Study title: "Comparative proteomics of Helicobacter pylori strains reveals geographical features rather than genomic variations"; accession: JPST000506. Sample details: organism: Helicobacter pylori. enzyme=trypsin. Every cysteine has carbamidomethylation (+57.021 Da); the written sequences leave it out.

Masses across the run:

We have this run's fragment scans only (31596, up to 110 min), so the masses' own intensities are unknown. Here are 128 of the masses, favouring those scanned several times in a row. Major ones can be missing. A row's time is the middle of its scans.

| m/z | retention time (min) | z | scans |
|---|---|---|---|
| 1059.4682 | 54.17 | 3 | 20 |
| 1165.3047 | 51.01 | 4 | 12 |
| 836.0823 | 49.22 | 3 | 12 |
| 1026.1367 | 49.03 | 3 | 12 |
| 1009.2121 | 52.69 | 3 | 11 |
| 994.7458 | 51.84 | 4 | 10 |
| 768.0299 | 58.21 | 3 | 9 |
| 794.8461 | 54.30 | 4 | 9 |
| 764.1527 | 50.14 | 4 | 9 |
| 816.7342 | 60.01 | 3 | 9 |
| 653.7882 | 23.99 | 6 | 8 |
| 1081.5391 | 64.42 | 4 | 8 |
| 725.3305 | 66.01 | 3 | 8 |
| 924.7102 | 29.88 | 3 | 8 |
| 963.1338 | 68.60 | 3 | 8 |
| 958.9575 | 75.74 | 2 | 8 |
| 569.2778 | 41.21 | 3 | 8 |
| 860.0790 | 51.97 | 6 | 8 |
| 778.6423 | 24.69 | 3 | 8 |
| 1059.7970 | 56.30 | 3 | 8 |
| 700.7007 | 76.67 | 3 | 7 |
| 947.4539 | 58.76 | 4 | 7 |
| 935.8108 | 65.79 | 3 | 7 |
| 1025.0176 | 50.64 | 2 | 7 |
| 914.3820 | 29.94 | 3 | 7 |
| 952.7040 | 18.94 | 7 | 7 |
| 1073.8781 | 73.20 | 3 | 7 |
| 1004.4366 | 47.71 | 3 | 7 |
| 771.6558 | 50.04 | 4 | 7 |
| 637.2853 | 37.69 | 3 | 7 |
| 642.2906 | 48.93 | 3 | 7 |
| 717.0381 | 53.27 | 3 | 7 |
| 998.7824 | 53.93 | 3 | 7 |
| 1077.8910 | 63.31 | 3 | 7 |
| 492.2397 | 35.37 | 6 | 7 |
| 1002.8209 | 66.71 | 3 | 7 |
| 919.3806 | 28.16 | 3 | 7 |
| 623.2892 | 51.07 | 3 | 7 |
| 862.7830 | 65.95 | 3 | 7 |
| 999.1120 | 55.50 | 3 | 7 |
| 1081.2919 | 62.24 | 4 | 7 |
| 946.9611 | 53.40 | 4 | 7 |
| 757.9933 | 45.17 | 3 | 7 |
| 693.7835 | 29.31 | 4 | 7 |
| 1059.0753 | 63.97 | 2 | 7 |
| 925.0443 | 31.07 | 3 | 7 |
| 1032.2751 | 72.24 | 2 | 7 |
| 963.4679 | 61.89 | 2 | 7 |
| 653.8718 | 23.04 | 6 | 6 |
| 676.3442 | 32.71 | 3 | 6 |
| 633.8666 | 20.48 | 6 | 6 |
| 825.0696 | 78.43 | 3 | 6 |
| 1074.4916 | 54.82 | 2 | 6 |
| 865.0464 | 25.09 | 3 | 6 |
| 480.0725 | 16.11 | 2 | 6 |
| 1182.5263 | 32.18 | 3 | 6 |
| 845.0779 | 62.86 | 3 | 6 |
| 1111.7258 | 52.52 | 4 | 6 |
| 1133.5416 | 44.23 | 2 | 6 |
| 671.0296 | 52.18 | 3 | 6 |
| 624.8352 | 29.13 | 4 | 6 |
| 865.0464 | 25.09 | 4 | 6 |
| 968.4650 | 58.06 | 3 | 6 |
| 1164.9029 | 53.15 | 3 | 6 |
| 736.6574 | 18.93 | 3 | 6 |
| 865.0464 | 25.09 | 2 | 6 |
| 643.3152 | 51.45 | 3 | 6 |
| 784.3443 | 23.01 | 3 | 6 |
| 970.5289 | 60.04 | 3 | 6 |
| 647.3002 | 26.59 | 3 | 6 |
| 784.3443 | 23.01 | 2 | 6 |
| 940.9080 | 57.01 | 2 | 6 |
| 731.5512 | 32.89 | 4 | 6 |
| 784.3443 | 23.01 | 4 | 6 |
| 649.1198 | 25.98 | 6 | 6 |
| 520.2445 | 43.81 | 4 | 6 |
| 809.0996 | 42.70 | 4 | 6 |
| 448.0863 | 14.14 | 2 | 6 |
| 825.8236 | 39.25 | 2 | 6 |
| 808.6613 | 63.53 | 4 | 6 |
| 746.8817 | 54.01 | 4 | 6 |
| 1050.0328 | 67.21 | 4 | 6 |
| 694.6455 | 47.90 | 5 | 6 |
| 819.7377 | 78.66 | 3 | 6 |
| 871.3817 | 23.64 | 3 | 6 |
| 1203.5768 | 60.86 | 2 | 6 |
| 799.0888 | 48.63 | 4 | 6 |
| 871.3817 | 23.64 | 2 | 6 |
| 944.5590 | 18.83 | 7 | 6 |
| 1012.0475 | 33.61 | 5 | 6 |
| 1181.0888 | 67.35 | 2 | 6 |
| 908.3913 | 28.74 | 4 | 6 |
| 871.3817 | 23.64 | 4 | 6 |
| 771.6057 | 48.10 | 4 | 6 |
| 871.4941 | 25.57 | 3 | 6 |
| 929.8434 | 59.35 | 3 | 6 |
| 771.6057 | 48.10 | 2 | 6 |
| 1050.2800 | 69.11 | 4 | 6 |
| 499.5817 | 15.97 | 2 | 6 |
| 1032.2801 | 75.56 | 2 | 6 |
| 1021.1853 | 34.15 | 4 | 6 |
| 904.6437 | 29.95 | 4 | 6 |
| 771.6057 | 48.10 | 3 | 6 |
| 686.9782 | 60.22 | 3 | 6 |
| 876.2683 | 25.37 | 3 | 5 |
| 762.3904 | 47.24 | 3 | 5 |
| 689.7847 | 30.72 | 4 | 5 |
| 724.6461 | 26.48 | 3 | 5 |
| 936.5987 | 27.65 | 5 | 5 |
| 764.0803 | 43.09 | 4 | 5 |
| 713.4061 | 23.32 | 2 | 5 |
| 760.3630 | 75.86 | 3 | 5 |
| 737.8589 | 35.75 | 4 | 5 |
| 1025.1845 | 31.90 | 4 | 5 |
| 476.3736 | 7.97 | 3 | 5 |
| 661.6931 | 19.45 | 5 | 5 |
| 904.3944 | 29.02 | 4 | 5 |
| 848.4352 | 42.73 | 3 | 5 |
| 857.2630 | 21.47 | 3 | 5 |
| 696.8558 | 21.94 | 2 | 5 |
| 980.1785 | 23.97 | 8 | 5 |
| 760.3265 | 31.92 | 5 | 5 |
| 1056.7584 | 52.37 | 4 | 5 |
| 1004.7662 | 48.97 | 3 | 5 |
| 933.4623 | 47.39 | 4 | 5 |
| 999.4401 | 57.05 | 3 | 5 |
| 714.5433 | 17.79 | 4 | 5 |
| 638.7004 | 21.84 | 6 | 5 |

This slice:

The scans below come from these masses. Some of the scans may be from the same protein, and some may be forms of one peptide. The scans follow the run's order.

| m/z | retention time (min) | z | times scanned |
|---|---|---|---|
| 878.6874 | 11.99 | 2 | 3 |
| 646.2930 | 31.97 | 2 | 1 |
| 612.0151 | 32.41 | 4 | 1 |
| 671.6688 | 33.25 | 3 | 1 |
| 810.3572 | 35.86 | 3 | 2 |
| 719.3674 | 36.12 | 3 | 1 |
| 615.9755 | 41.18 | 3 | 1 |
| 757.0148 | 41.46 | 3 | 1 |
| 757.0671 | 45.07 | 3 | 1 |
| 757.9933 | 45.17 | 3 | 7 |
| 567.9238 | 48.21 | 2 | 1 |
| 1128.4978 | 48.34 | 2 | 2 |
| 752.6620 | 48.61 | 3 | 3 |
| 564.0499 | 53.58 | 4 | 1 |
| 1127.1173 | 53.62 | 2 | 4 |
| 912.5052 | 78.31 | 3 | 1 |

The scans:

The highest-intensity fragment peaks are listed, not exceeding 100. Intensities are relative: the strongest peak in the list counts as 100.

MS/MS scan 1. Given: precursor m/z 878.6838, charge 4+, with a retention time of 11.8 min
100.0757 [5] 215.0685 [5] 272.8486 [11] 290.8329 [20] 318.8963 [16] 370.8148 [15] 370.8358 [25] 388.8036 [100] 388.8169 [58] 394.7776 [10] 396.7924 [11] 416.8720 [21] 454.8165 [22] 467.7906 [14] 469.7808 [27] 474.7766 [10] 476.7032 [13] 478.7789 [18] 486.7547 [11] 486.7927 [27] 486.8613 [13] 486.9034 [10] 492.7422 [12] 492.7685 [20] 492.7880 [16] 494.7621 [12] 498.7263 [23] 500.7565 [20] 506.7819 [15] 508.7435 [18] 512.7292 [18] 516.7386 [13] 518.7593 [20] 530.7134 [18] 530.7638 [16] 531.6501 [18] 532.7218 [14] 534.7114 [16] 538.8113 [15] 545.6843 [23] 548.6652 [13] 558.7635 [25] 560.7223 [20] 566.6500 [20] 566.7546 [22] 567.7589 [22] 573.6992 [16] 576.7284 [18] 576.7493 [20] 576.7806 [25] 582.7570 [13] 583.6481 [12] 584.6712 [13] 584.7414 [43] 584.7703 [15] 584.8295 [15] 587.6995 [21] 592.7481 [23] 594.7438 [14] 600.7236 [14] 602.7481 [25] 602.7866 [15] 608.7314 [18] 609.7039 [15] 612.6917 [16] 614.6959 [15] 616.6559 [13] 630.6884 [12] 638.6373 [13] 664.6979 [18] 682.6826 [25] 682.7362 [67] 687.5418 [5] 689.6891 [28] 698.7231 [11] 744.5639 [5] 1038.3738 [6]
Marked peaks: none made
Match: no peptide assigned

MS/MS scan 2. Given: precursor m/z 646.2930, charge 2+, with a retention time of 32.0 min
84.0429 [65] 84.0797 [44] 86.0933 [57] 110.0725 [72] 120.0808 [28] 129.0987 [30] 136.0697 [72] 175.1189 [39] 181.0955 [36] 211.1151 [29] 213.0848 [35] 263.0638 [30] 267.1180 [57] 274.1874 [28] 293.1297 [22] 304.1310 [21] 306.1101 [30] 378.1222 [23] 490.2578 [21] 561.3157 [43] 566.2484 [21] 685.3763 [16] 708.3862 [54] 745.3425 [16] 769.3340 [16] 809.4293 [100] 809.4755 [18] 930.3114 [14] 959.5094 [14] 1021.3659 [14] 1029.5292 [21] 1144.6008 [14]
Marked peaks: 809.4293: y7, 84.0429: imm E-H2O, 708.3862: y6, 561.3157: y5, 175.1189: y1, 263.0638: b2, 120.0808: imm F, 274.1874: y2, 490.2578: y4, 1029.5292: y9
Match: M(ox)DGYTFASEVR
Probability: 99%
Alternatives: -
Protein: Sensor histidine kinase CheAY (cheAY, O25153)

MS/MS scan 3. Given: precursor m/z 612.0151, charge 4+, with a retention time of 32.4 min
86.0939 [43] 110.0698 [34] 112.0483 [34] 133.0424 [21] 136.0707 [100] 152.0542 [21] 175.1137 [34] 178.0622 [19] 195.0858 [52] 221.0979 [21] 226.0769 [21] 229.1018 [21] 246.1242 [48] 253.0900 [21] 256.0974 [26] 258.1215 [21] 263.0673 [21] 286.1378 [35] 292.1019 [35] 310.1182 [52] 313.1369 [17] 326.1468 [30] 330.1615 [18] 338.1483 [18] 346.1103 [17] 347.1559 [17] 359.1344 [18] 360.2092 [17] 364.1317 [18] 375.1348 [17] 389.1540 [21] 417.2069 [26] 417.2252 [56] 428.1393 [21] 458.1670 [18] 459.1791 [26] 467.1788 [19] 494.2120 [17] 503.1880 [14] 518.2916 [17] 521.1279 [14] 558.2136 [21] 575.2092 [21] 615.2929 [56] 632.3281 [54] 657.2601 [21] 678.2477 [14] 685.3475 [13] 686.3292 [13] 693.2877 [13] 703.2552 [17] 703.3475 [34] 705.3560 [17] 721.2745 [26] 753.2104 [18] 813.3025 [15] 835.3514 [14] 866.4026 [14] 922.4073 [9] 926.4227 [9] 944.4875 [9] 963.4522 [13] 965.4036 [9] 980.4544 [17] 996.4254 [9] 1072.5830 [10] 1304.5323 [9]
Marked peaks: 417.2252: y4, 615.2929: y6-NH3, 632.3281: y6, 195.0858: b2, 310.1182: b3, 86.0939: imm L/I, 292.1019: b3-H2O, 175.1137: y1, 110.0698: imm H, 703.3475: y7, 721.2745: b6, 133.0424: imm C(cam), 389.1540: int(CLD), 558.2136: b5, 360.2092: y3, 494.2120: b5-CH4SO, 518.2916: y5, 703.2552: b6-H2O, 980.4544: y9, 866.4026: y8, 685.3475: y7-H2O, 686.3292: y7-NH3, 963.4522: y9-NH3
Match: GHDM(ox)TYICLDNENYANTGGQR
Probability: 99%
Alternatives: -
Protein: Pyruvate ferredoxin oxidoreductase (DD776_06115, A0A0L0Q4W7)

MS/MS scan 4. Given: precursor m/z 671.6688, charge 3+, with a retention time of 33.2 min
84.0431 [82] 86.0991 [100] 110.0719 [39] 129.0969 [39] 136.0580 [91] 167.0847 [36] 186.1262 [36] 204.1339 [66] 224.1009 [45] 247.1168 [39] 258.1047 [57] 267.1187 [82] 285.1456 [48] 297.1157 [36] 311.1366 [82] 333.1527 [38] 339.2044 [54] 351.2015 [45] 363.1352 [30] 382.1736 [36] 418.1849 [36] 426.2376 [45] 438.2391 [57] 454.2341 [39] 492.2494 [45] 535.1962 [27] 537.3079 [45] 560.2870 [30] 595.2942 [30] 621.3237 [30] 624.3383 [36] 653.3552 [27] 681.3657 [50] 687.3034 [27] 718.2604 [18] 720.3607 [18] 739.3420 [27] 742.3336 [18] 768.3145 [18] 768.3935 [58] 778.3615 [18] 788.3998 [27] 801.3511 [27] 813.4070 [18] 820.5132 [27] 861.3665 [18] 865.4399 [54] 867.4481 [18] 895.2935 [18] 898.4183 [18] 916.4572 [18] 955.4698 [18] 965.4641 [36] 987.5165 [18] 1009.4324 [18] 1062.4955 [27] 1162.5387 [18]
Marked peaks: 86.0991: imm L/I, 204.1339: y2, 768.3935: y8, 438.2391: y4, 339.2044: int(PLGA), 865.4399: y9, 681.3657: y7, 351.2015: y3, 426.2376: int(PLGAS), 537.3079: y5, 333.1527: b4, 186.1262: y2-H2O, 624.3383: y6, 653.3552: b8-H2O
Match: SGSTPLGASTSTTPSGSVSFGK
Probability: 90%
Alternatives: -
Protein: Pyruvate ferredoxin oxidoreductase (DD776_06115, A0A0L0Q4W7)

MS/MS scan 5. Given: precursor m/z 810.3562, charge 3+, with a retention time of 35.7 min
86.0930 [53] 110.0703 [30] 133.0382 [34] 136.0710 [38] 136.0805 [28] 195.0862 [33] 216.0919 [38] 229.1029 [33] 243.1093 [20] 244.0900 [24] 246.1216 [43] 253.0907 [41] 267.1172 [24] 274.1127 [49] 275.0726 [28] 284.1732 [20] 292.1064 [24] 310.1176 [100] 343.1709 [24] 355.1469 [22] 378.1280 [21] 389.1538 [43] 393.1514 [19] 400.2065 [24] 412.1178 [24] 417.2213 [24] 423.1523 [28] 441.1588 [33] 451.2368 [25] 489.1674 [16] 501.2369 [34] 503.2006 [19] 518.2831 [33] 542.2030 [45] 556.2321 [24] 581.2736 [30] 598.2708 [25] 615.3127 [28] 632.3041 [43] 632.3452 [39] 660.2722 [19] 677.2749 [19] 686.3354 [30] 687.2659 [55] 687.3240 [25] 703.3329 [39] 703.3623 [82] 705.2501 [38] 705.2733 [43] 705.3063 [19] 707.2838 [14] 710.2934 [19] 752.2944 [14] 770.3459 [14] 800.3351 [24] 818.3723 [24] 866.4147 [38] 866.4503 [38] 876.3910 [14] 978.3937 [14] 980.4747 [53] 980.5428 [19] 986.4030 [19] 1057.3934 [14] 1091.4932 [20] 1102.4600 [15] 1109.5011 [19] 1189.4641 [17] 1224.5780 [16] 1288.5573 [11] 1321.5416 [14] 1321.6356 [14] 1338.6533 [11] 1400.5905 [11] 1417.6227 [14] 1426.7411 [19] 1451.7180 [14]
Relative to scan 3, the neutral mass is about 15.98 Da lighter. Recurring here: that scan's b2, b3, y4, y5, y7, y8 and y9. Shifted by that mass: that scan's b6 to 705.2733.
Marked peaks: 310.1176: b3, 703.3623: y7, 687.2659: b6-H2O, 980.4747: y9, 542.2030: b5, 705.2733: b6, 389.1538: int(CLD), 632.3041: y6, 253.0907: int(HD), 866.4147: y8, 501.2369: y5-NH3, 518.2831: y5, 195.0862: b2, 441.1588: b4, 686.3354: y7-NH3, 110.0703: imm H, 423.1523: b4-H2O, 615.3127: y6-NH3, 400.2065: y4-NH3, 417.2213: y4, 292.1064: b3-H2O, 343.1709: y3-NH3, 800.3351: b7-H2O, 818.3723: b7, 243.1093: int(GGQ), 1091.4932: b9, 677.2749: a6, 503.2006: int(CLDN), 986.4030: y17-NH3(2+), 1109.5011: y10, 1321.5416: y12-NH3, 978.3937: b8, 1451.7180: y13
Match: GHDMTYICLDNENYANTGGQR
Probability: 99%
Alternatives: -
Protein: Pyruvate ferredoxin oxidoreductase (DD776_06115, A0A0L0Q4W7)

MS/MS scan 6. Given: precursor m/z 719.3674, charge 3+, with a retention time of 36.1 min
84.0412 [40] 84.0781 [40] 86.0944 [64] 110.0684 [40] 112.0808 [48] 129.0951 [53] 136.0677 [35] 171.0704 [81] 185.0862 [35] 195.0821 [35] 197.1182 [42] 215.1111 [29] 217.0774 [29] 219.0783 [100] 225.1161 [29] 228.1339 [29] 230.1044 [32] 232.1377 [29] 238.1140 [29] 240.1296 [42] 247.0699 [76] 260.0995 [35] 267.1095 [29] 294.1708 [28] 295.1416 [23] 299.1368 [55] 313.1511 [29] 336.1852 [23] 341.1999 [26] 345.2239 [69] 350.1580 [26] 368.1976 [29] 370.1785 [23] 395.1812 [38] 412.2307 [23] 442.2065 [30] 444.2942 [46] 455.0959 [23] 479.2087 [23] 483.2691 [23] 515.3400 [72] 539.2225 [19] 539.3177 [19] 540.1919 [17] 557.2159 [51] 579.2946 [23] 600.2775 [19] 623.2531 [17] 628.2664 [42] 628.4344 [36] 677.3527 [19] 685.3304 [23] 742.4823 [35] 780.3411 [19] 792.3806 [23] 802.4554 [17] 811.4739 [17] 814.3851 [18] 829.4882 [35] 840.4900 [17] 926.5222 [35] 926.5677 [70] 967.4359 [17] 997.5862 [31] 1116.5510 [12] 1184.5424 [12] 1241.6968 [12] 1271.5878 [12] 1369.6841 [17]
Marked peaks: 219.0783: a2, 247.0699: b2, 515.3400: y5, 345.2239: y3, 86.0944: imm L/I, 299.1368: int(PSN), 557.2159: int(PSQED), 444.2942: y4, 84.0781: imm K-NH3, 628.4344: y6, 829.4882: y8, 742.4823: y7, 926.5222: y9, 997.5862: y10, 215.1111: y2-NH3, 232.1377: y2, 313.1511: int(PSQ), 685.3304: y13(2+), 295.1416: int(PSQ-H2O), 811.4739: y8-H2O, 1369.6841: y13, 1241.6968: y12
Match: DMVEKPSQEDAPSNLAVIGR
Probability: 99%
Alternatives: -
Protein: UTP--glucose-1-phosphate uridylyltransferase (gtaB, A0AAD1DAV9)

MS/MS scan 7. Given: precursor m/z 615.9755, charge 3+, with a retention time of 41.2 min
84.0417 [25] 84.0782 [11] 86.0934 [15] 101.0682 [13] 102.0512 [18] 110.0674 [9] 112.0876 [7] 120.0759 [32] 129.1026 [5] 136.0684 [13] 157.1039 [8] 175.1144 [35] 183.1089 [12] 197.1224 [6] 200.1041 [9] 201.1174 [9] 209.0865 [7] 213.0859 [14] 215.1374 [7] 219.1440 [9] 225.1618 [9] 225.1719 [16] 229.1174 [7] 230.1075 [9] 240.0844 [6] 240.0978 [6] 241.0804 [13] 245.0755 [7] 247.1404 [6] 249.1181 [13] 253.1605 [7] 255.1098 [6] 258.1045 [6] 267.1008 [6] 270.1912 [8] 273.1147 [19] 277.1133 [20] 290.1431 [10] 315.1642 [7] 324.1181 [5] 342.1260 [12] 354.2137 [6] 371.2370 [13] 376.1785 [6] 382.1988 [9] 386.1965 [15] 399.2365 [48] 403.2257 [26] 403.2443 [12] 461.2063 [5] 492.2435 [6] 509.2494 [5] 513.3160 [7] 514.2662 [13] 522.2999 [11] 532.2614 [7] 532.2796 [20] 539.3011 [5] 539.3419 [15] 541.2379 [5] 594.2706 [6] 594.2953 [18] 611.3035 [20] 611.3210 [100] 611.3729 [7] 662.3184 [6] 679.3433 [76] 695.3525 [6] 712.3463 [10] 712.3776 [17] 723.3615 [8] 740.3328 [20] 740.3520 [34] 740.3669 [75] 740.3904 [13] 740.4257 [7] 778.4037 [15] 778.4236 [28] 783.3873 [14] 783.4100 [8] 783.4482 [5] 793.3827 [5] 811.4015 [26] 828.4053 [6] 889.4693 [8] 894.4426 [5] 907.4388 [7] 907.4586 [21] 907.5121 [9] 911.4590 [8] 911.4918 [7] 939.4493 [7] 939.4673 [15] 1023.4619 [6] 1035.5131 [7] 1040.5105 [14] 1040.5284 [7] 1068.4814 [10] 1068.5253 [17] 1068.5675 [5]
Marked peaks: 611.3210: b5, 679.3433: y5, 399.2365: b3, 175.1144: y1, 740.3520: b6, 811.4015: b7, 403.2257: y3, 84.0417: imm E-H2O, 907.4586: y7, 277.1133: int(FE), 532.2796: y4, 273.1147: y2-NH3, 594.2953: b5-NH3, 778.4037: y6, 386.1965: y3-NH3, 213.0859: int(PD), 1040.5105: a9, 783.3873: a7, 101.0682: imm Q, 371.2370: a3, 249.1181: int(FE-CO), 514.2662: y4-H2O, 342.1260: int(EPD), 1068.4814: b9, 290.1431: y2, 219.1440: int(VF-CO), 200.1041: int(AQ), 382.1988: b3-NH3, 911.4590: a8, 157.1039: y1-H2O, 270.1912: b2, 889.4693: y7-H2O, 229.1174: int(EV), 245.0755: int(DE), 253.1605: b2-NH3, 939.4493: b8, 112.0876: imm R-NH3, 1035.5131: y8, 247.1404: int(VF), 240.0978: int(QE-H2O), 258.1045: int(QE), 662.3184: y5-NH3, 793.3827: b7-H2O, 324.1181: int(EPD-H2O), 509.2494: y8-H2O(2+)
Match: RIEPDEAQEVFELDR
Probability: 99%
Alternatives: -
Protein: Fumarate reductase iron-sulfur subunit (HGK51_00885, A0A086RSG6)

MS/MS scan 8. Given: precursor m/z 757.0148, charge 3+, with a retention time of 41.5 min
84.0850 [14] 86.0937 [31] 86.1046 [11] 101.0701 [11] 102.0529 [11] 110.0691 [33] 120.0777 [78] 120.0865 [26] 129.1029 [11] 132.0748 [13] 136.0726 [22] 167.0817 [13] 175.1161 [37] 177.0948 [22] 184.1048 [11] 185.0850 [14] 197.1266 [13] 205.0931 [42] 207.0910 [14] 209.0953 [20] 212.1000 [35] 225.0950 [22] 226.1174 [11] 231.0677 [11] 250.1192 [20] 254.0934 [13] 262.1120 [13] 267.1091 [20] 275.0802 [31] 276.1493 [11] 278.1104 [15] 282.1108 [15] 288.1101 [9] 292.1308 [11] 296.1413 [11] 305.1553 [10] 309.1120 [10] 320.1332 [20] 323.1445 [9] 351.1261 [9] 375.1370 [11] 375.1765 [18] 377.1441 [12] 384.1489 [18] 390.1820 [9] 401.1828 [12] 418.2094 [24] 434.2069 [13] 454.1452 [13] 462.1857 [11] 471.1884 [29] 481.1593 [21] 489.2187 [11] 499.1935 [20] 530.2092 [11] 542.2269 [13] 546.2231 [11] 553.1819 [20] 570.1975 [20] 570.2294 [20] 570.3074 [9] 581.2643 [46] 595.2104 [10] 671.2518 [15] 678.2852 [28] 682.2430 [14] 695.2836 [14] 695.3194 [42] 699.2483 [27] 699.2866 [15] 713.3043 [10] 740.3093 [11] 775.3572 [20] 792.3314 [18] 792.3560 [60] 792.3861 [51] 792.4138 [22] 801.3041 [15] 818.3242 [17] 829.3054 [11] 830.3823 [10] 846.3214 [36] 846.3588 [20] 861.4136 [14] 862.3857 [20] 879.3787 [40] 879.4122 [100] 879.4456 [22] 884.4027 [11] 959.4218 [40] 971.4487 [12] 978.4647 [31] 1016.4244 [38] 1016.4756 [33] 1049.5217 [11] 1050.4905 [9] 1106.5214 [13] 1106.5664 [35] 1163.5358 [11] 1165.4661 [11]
Marked peaks: 879.4122: y7, 792.3560: y6, 581.2643: y4, 695.3194: y5, 205.0931: int(GF), 959.4218: b8, 1016.4244: b9, 175.1161: y1, 846.3214: b7, 212.1000: int(PN), 110.0691: imm H, 86.0937: imm L/I, 978.4647: y8, 275.0802: b2, 471.1884: b8-H2O(2+), 678.2852: y5-NH3, 699.2483: b6, 418.2094: y3, 225.0950: int(SH), 481.1593: b4-H2O, 570.1975: b5, 250.1192: int(NY-CO), 553.1819: b5-NH3, 862.3857: y7-NH3, 775.3572: y6-NH3, 818.3242: a7, 278.1104: int(NY), 671.2518: a6, 682.2430: b6-NH3, 207.0910: int(SH-H2O), 861.4136: y7-H2O, 1106.5214: y10, 401.1828: y3-NH3, 1163.5358: b10, 184.1048: int(PN-CO), 829.3054: b7-NH3, 102.0529: imm E, 1049.5217: y9
Match: NCSHAEFLGFGAVSPNYNER
Probability: 99%
Alternatives: -
Protein: NADH-quinone oxidoreductase subunit I (nuoI, O25858)

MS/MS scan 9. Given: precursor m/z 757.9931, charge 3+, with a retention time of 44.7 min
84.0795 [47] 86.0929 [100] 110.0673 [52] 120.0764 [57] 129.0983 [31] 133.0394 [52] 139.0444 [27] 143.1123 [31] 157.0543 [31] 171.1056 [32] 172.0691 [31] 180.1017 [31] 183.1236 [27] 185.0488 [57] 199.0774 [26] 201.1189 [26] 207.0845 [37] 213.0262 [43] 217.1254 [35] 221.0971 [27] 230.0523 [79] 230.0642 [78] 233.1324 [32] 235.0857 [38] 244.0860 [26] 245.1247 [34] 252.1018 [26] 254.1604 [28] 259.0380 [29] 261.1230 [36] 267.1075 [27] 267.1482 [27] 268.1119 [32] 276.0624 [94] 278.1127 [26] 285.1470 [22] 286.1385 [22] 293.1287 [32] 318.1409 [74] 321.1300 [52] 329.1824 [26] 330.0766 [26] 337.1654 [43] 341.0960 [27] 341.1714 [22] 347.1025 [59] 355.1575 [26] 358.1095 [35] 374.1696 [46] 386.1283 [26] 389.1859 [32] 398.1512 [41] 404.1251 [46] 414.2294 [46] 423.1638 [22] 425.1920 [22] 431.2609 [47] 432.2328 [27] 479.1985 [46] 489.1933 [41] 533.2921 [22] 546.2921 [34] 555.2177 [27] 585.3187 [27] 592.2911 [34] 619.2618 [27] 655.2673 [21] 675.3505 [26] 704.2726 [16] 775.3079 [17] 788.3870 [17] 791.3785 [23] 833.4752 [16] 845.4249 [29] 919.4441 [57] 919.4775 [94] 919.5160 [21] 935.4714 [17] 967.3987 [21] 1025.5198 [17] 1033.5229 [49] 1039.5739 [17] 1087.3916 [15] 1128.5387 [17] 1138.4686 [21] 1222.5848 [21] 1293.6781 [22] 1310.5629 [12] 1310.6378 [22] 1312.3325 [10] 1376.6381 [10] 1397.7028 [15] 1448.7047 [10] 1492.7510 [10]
Marked peaks: 276.0624: b2, 347.1025: b3, 919.4441: y8, 133.0394: a1, 1033.5229: y9, 84.0795: imm K-NH3, 431.2609: y4, 414.2294: y4-NH3, 404.1251: b4, 546.2921: y5, 386.1283: b4-H2O, 675.3505: y6, 1310.6378: y12-H3PO4
Match: CDAGIM(ox)ISAS(ph)HNPFEDNGIK
Probability: 55%
Alternatives: CDAGIM(ox)IS(ph)ASHNPFEDNGIK (35%)
Protein: Phosphoglucosamine mutase (glmM, P25177)

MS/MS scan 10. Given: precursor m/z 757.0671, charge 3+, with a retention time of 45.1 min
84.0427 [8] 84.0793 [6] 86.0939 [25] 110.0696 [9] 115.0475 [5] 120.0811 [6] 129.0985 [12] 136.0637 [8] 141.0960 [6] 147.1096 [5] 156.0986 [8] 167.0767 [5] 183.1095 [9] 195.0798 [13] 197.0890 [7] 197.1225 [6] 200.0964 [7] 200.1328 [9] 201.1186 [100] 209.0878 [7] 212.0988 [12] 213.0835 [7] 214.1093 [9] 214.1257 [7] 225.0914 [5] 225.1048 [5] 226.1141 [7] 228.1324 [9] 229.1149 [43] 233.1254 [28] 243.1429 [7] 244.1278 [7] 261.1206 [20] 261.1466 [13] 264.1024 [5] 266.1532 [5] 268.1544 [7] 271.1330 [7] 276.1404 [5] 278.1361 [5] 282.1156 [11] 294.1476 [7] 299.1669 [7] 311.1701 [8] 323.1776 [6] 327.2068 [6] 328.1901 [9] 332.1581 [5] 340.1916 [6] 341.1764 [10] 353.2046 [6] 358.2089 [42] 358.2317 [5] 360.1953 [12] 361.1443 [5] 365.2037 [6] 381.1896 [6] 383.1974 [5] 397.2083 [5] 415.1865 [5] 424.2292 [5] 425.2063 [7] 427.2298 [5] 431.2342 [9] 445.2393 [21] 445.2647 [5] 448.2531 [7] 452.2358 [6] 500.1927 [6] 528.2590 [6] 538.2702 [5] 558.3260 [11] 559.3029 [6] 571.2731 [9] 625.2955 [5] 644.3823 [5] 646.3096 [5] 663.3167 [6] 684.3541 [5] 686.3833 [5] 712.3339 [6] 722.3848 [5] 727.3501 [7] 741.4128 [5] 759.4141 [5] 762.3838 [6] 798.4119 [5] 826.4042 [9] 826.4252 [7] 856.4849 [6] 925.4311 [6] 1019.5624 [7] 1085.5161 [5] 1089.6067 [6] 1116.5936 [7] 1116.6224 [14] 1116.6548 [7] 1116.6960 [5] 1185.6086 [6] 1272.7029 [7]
Marked peaks: 201.1186: a2, 229.1149: b2, 358.2089: y3, 86.0939: imm L/I, 445.2393: y4, 261.1466: y2, 360.1953: int(VPY), 282.1156: int(SHG), 558.3260: y5, 341.1764: y3-NH3, 110.0696: imm H, 328.1901: b3, 431.2342: int(PYVA), 84.0427: imm Q-NH3, 244.1278: y2-NH3, 243.1429: y2-H2O, 214.1257: y4-H2O(2+), 299.1669: int(VAQ), 1272.7029: y12, 1019.5624: y9, 1116.5936: y10, 425.2063: b4-NH3, 381.1896: int(SHGV), 856.4849: y8, 84.0793: imm K-NH3, 327.2068: int(IVN), 340.1916: y3-H2O, 424.2292: b4-H2O, 684.3541: b6-H2O, 147.1096: y1, 427.2298: y4-H2O, 686.3833: y6, 332.1581: int(IM(ox)A), 538.2702: b5-NH3
Match: DIVNIM(ox)ASHGVPYVAQLSPNK
Probability: 99%
Alternatives: -
Protein: Pyruvate ferredoxin oxidoreductase (DD776_06115, A0A0L0Q4W7)

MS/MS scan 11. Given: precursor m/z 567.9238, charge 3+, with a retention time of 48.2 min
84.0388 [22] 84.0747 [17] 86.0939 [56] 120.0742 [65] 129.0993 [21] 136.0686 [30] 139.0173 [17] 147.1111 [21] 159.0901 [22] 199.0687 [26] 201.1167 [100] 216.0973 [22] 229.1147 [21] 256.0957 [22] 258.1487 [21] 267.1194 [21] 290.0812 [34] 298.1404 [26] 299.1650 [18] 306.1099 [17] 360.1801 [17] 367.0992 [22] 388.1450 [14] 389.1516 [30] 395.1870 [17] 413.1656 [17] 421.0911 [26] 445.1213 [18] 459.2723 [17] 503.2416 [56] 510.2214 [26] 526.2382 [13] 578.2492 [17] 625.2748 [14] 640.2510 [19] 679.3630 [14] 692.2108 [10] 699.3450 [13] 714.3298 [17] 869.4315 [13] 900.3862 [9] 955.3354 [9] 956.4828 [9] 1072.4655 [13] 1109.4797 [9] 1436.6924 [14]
Marked peaks: 201.1167: a2, 86.0939: imm L/I, 503.2416: y5-CH4SO, 298.1404: b3-H2O, 510.2214: y4, 159.0901: imm W, 129.0993: y1-H2O, 147.1111: y1, 229.1147: b2, 395.1870: y3, 578.2492: y10-H2O(2+), 714.3298: y6, 388.1450: int(NTGD), 1072.4655: y9, 900.3862: y7, 1109.4797: y10-CH4SO
Match: DLSVNTGDWFGDM(ox)TK
Probability: 99%
Alternatives: -
Protein: Fumarate reductase iron-sulfur subunit (HGK51_00885, A0A086RSG6)

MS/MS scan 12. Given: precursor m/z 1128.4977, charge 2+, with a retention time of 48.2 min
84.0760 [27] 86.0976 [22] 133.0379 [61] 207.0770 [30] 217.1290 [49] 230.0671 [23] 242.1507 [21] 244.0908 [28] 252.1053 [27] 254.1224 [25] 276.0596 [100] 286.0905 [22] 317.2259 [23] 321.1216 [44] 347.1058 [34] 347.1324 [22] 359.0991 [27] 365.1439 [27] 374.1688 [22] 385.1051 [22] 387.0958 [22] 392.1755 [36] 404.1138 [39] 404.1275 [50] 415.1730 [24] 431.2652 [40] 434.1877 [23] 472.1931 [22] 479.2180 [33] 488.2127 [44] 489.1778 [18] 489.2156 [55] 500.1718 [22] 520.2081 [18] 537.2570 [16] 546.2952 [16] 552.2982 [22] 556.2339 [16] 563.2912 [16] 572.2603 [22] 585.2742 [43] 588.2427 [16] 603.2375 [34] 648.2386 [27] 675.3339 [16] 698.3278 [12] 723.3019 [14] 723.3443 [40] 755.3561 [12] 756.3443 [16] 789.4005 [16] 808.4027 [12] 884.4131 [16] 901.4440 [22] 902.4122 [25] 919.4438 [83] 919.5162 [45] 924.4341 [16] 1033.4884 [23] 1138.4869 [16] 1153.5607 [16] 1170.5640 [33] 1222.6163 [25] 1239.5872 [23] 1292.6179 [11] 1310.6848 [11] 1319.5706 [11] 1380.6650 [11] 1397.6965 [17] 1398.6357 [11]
Marked peaks: 276.0596: b2, 919.4438: y8, 404.1275: b4, 488.2127: int(NPFE), 431.2652: y4, 603.2375: b11-H2O(2+), 347.1058: b3, 1170.5640: y10, 244.0908: int(DAG), 648.2386: b6, 902.4122: y8-NH3, 317.2259: y3, 1033.4884: y9, 1239.5872: y11-H3PO4, 86.0976: imm L/I, 374.1688: int(PFE), 901.4440: y8-H2O, 242.1507: int(AGI), 546.2952: y5, 675.3339: y6, 1153.5607: y10-NH3, 1319.5706: y11-H2O
Match: CDAGIMISAS(ph)HNPFEDNGIK
Probability: 95%
Alternatives: -
Protein: Phosphoglucosamine mutase (glmM, P25177)

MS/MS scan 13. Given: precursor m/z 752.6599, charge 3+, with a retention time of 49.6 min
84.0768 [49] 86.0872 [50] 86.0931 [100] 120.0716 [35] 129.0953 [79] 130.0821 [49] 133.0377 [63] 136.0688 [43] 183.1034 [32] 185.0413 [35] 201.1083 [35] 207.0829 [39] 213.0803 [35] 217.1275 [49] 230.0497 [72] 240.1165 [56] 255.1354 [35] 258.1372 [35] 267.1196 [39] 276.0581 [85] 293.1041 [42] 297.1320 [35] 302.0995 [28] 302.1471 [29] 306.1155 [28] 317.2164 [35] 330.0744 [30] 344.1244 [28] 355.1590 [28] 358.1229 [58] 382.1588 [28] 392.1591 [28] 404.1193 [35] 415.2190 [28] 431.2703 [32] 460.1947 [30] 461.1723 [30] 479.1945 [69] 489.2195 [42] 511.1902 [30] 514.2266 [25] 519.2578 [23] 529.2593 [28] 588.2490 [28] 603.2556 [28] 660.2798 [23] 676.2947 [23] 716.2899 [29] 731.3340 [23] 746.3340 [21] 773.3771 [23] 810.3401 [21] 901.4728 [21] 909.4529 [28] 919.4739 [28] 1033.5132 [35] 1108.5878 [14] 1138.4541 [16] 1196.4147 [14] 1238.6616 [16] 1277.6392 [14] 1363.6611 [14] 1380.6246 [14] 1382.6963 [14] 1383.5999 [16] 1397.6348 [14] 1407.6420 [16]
The same neutral mass as scan 12, in a different charge state. Recurring here: that scan's b2, b4 and y4.
Marked peaks: 276.0581: b2, 133.0377: a1, 130.0821: y1-NH3, 317.2164: y3, 404.1193: b4, 1033.5132: y9, 431.2703: y4, 529.2593: y5-NH3, 919.4739: y8, 660.2798: y11-H2O(2+), 901.4728: y8-H2O, 1397.6348: y13-H3PO4
Match: CDAGIMISAS(ph)HNPFEDNGIK
Probability: 50%
Alternatives: CDAGIMIS(ph)ASHNPFEDNGIK (35%)
Protein: Phosphoglucosamine mutase (glmM, P25177)

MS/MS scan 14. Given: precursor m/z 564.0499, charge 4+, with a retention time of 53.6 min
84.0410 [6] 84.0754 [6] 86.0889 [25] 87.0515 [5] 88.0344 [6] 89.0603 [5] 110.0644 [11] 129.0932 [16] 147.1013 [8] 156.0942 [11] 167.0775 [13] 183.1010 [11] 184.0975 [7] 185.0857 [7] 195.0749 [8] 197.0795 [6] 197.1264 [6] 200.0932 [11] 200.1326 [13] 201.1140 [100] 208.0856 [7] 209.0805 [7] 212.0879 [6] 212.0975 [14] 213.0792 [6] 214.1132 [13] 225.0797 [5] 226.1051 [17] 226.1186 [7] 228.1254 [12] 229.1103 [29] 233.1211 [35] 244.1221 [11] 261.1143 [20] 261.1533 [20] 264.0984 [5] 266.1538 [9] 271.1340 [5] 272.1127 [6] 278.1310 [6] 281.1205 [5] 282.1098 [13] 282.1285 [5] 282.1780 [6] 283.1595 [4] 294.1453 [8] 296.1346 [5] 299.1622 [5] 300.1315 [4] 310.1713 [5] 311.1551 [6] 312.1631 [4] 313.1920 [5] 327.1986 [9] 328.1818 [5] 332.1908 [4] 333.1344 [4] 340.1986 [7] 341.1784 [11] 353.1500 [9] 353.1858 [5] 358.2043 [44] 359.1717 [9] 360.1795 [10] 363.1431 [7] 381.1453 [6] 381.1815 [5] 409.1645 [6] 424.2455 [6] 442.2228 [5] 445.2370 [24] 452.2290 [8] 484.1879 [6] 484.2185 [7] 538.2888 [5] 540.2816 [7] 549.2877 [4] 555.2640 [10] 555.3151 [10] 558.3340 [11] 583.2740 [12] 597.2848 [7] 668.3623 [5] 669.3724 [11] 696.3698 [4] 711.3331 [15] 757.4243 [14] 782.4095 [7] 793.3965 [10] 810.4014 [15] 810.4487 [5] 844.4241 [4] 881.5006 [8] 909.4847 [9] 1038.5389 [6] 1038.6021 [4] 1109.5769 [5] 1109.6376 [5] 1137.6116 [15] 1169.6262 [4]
Compared with scan 10, the neutral mass is about 16.01 Da lighter. The peaks in common include that scan's b2, b3, y2, y3, y4 and y5.
Marked peaks: 358.2043: y3, 229.1103: b2, 445.2370: y4, 261.1533: y2, 1137.6116: b11, 757.4243: y7, 214.1132: y4-H2O(2+), 669.3724: y6-NH3, 341.1784: y3-NH3, 558.3340: y5, 244.1221: y2-NH3, 555.3151: b5, 353.1500: int(ASHG), 359.1717: int(NIM), 327.1986: int(IVN), 340.1986: y3-H2O, 1038.5389: b10, 442.2228: b4, 328.1818: b3, 381.1815: int(SHGV), 538.2888: b5-NH3, 1109.5769: a11, 296.1346: int(ASH), 310.1713: b3-H2O, 668.3623: b6-H2O, 696.3698: y13-H2O(2+), 844.4241: b8
Match: DIVNIMASHGVPYVAQLSPNK
Probability: 99%
Alternatives: -
Protein: Pyruvate ferredoxin oxidoreductase (DD776_06115, A0A0L0Q4W7)

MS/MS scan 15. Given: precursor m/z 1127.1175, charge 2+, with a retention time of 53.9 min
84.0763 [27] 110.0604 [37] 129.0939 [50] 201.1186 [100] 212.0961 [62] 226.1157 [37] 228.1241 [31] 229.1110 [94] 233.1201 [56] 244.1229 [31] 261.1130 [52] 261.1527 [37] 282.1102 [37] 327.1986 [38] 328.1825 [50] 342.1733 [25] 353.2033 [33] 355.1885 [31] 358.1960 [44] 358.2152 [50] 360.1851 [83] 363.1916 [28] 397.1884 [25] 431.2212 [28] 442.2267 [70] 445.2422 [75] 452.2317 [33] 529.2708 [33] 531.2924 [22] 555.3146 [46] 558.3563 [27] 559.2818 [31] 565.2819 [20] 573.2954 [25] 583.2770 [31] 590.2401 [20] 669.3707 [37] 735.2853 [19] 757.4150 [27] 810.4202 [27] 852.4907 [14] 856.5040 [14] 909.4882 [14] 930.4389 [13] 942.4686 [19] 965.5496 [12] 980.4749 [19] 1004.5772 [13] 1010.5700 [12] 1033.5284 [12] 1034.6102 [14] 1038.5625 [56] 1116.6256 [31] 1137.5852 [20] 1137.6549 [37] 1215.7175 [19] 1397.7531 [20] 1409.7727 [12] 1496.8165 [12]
The same neutral mass as scan 14, at another charge and at about the same time. The peaks in common include scan 14's b2, b3, b4, b5, y2 and y4.
Marked peaks: 201.1186: a2, 229.1110: b2, 445.2422: y4, 442.2267: b4, 358.2152: y3, 328.1825: b3, 555.3146: b5, 261.1527: y2, 669.3707: y6-NH3, 1116.6256: y10, 244.1229: y2-NH3, 757.4150: b7, 1137.5852: b11, 1397.7531: b13, 1215.7175: y11, 856.5040: y8, 1409.7727: y13, 1496.8165: y14
Match: DIVNIMASHGVPYVAQLSPNK
Probability: 99%
Alternatives: -
Protein: Pyruvate ferredoxin oxidoreductase (DD776_06115, A0A0L0Q4W7)

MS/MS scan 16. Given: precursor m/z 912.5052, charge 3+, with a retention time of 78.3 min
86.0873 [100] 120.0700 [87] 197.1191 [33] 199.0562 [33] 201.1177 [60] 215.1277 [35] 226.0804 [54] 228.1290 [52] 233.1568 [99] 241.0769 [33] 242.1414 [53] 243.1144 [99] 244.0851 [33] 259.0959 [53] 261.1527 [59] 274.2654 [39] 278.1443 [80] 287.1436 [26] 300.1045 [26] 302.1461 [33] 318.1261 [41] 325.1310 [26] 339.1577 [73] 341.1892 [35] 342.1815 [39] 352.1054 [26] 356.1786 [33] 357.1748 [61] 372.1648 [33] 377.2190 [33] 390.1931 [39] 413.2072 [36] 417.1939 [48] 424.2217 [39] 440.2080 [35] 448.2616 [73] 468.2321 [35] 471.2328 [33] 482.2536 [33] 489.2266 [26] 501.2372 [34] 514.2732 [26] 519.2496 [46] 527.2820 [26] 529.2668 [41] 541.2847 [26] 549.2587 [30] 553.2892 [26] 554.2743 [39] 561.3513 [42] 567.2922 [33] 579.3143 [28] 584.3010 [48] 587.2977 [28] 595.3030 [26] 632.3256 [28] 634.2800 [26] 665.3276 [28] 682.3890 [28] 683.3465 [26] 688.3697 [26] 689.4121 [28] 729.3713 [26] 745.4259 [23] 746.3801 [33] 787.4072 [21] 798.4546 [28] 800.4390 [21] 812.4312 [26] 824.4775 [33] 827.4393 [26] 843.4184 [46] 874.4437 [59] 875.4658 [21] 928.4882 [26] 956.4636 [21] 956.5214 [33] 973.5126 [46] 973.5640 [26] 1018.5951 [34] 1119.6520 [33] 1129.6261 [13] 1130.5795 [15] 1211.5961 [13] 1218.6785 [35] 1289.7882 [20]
Marked peaks: 233.1568: a2, 278.1443: y2, 448.2616: y4, 357.1748: int(ELN), 261.1527: b2, 874.4437: b7, 973.5126: b8, 519.2496: b4, 561.3513: y5, 342.1815: int(NQV), 390.1931: b3, 1218.6785: y11, 501.2372: b4-H2O, 1018.5951: y9, 1119.6520: y10, 377.2190: y3, 746.3801: b6, 632.3256: b5, 689.4121: y6, 729.3713: b6-NH3, 745.4259: y14(2+), 956.4636: b8-NH3
Match: FLEELNQVVSSISAVTTDLQLAVMK
Probability: 99%
Alternatives: -
Protein: Sensor histidine kinase CheAY (cheAY, O25153)

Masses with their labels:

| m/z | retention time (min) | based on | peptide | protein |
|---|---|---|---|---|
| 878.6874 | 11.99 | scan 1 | unknown | - |
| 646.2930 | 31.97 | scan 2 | M(ox)DGYTFASEVR | cheAY |
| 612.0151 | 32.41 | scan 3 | GHDM(ox)TYICLDNENYANTGGQR | Pyruvate ferredoxin oxidoreductase (A0A0L0Q4W7) |
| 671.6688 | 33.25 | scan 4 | SGSTPLGASTSTTPSGSVSFGK | Pyruvate ferredoxin oxidoreductase (A0A0L0Q4W7) |
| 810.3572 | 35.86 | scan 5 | GHDMTYICLDNENYANTGGQR | Pyruvate ferredoxin oxidoreductase (A0A0L0Q4W7) |
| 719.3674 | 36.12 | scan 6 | DMVEKPSQEDAPSNLAVIGR | gtaB |
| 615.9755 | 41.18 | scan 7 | RIEPDEAQEVFELDR | Fumarate reductase iron-sulfur subunit (A0A086RSG6) |
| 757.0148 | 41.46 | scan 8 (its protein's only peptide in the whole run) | NCSHAEFLGFGAVSPNYNER | nuoI (rests on one peptide) |
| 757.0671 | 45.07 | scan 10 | DIVNIM(ox)ASHGVPYVAQLSPNK | Pyruvate ferredoxin oxidoreductase (A0A0L0Q4W7) |
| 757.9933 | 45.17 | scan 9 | CDAGIM(ox)ISAS(ph)HNPFEDNGIK (site uncertain) | glmM |
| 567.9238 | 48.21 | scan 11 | DLSVNTGDWFGDM(ox)TK | Fumarate reductase iron-sulfur subunit (A0A086RSG6) |
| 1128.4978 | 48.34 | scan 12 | CDAGIMISAS(ph)HNPFEDNGIK | glmM |
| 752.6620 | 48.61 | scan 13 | CDAGIMISAS(ph)HNPFEDNGIK (site uncertain) | glmM |
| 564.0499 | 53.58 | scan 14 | DIVNIMASHGVPYVAQLSPNK | Pyruvate ferredoxin oxidoreductase (A0A0L0Q4W7) |
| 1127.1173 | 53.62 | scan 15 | DIVNIMASHGVPYVAQLSPNK | Pyruvate ferredoxin oxidoreductase (A0A0L0Q4W7) |
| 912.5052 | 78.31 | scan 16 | FLEELNQVVSSISAVTTDLQLAVMK | cheAY |

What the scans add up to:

- Scans 2 and 16: 2 peptides of Sensor histidine kinase CheAY (cheAY, O25153). These scans cover residues 304-328 and 735-745 of its 803 residues.
- Scans 3, 4, 5, 10, 14 and 15: 3 peptides of Pyruvate ferredoxin oxidoreductase (DD776_06115, A0A0L0Q4W7). These scans cover residues 129-171 and 177-197 of its 314 residues.
- Scans 7 and 11: 2 peptides of Fumarate reductase iron-sulfur subunit (HGK51_00885, A0A086RSG6). These scans cover residues 105-119 and 139-153 of its 245 residues.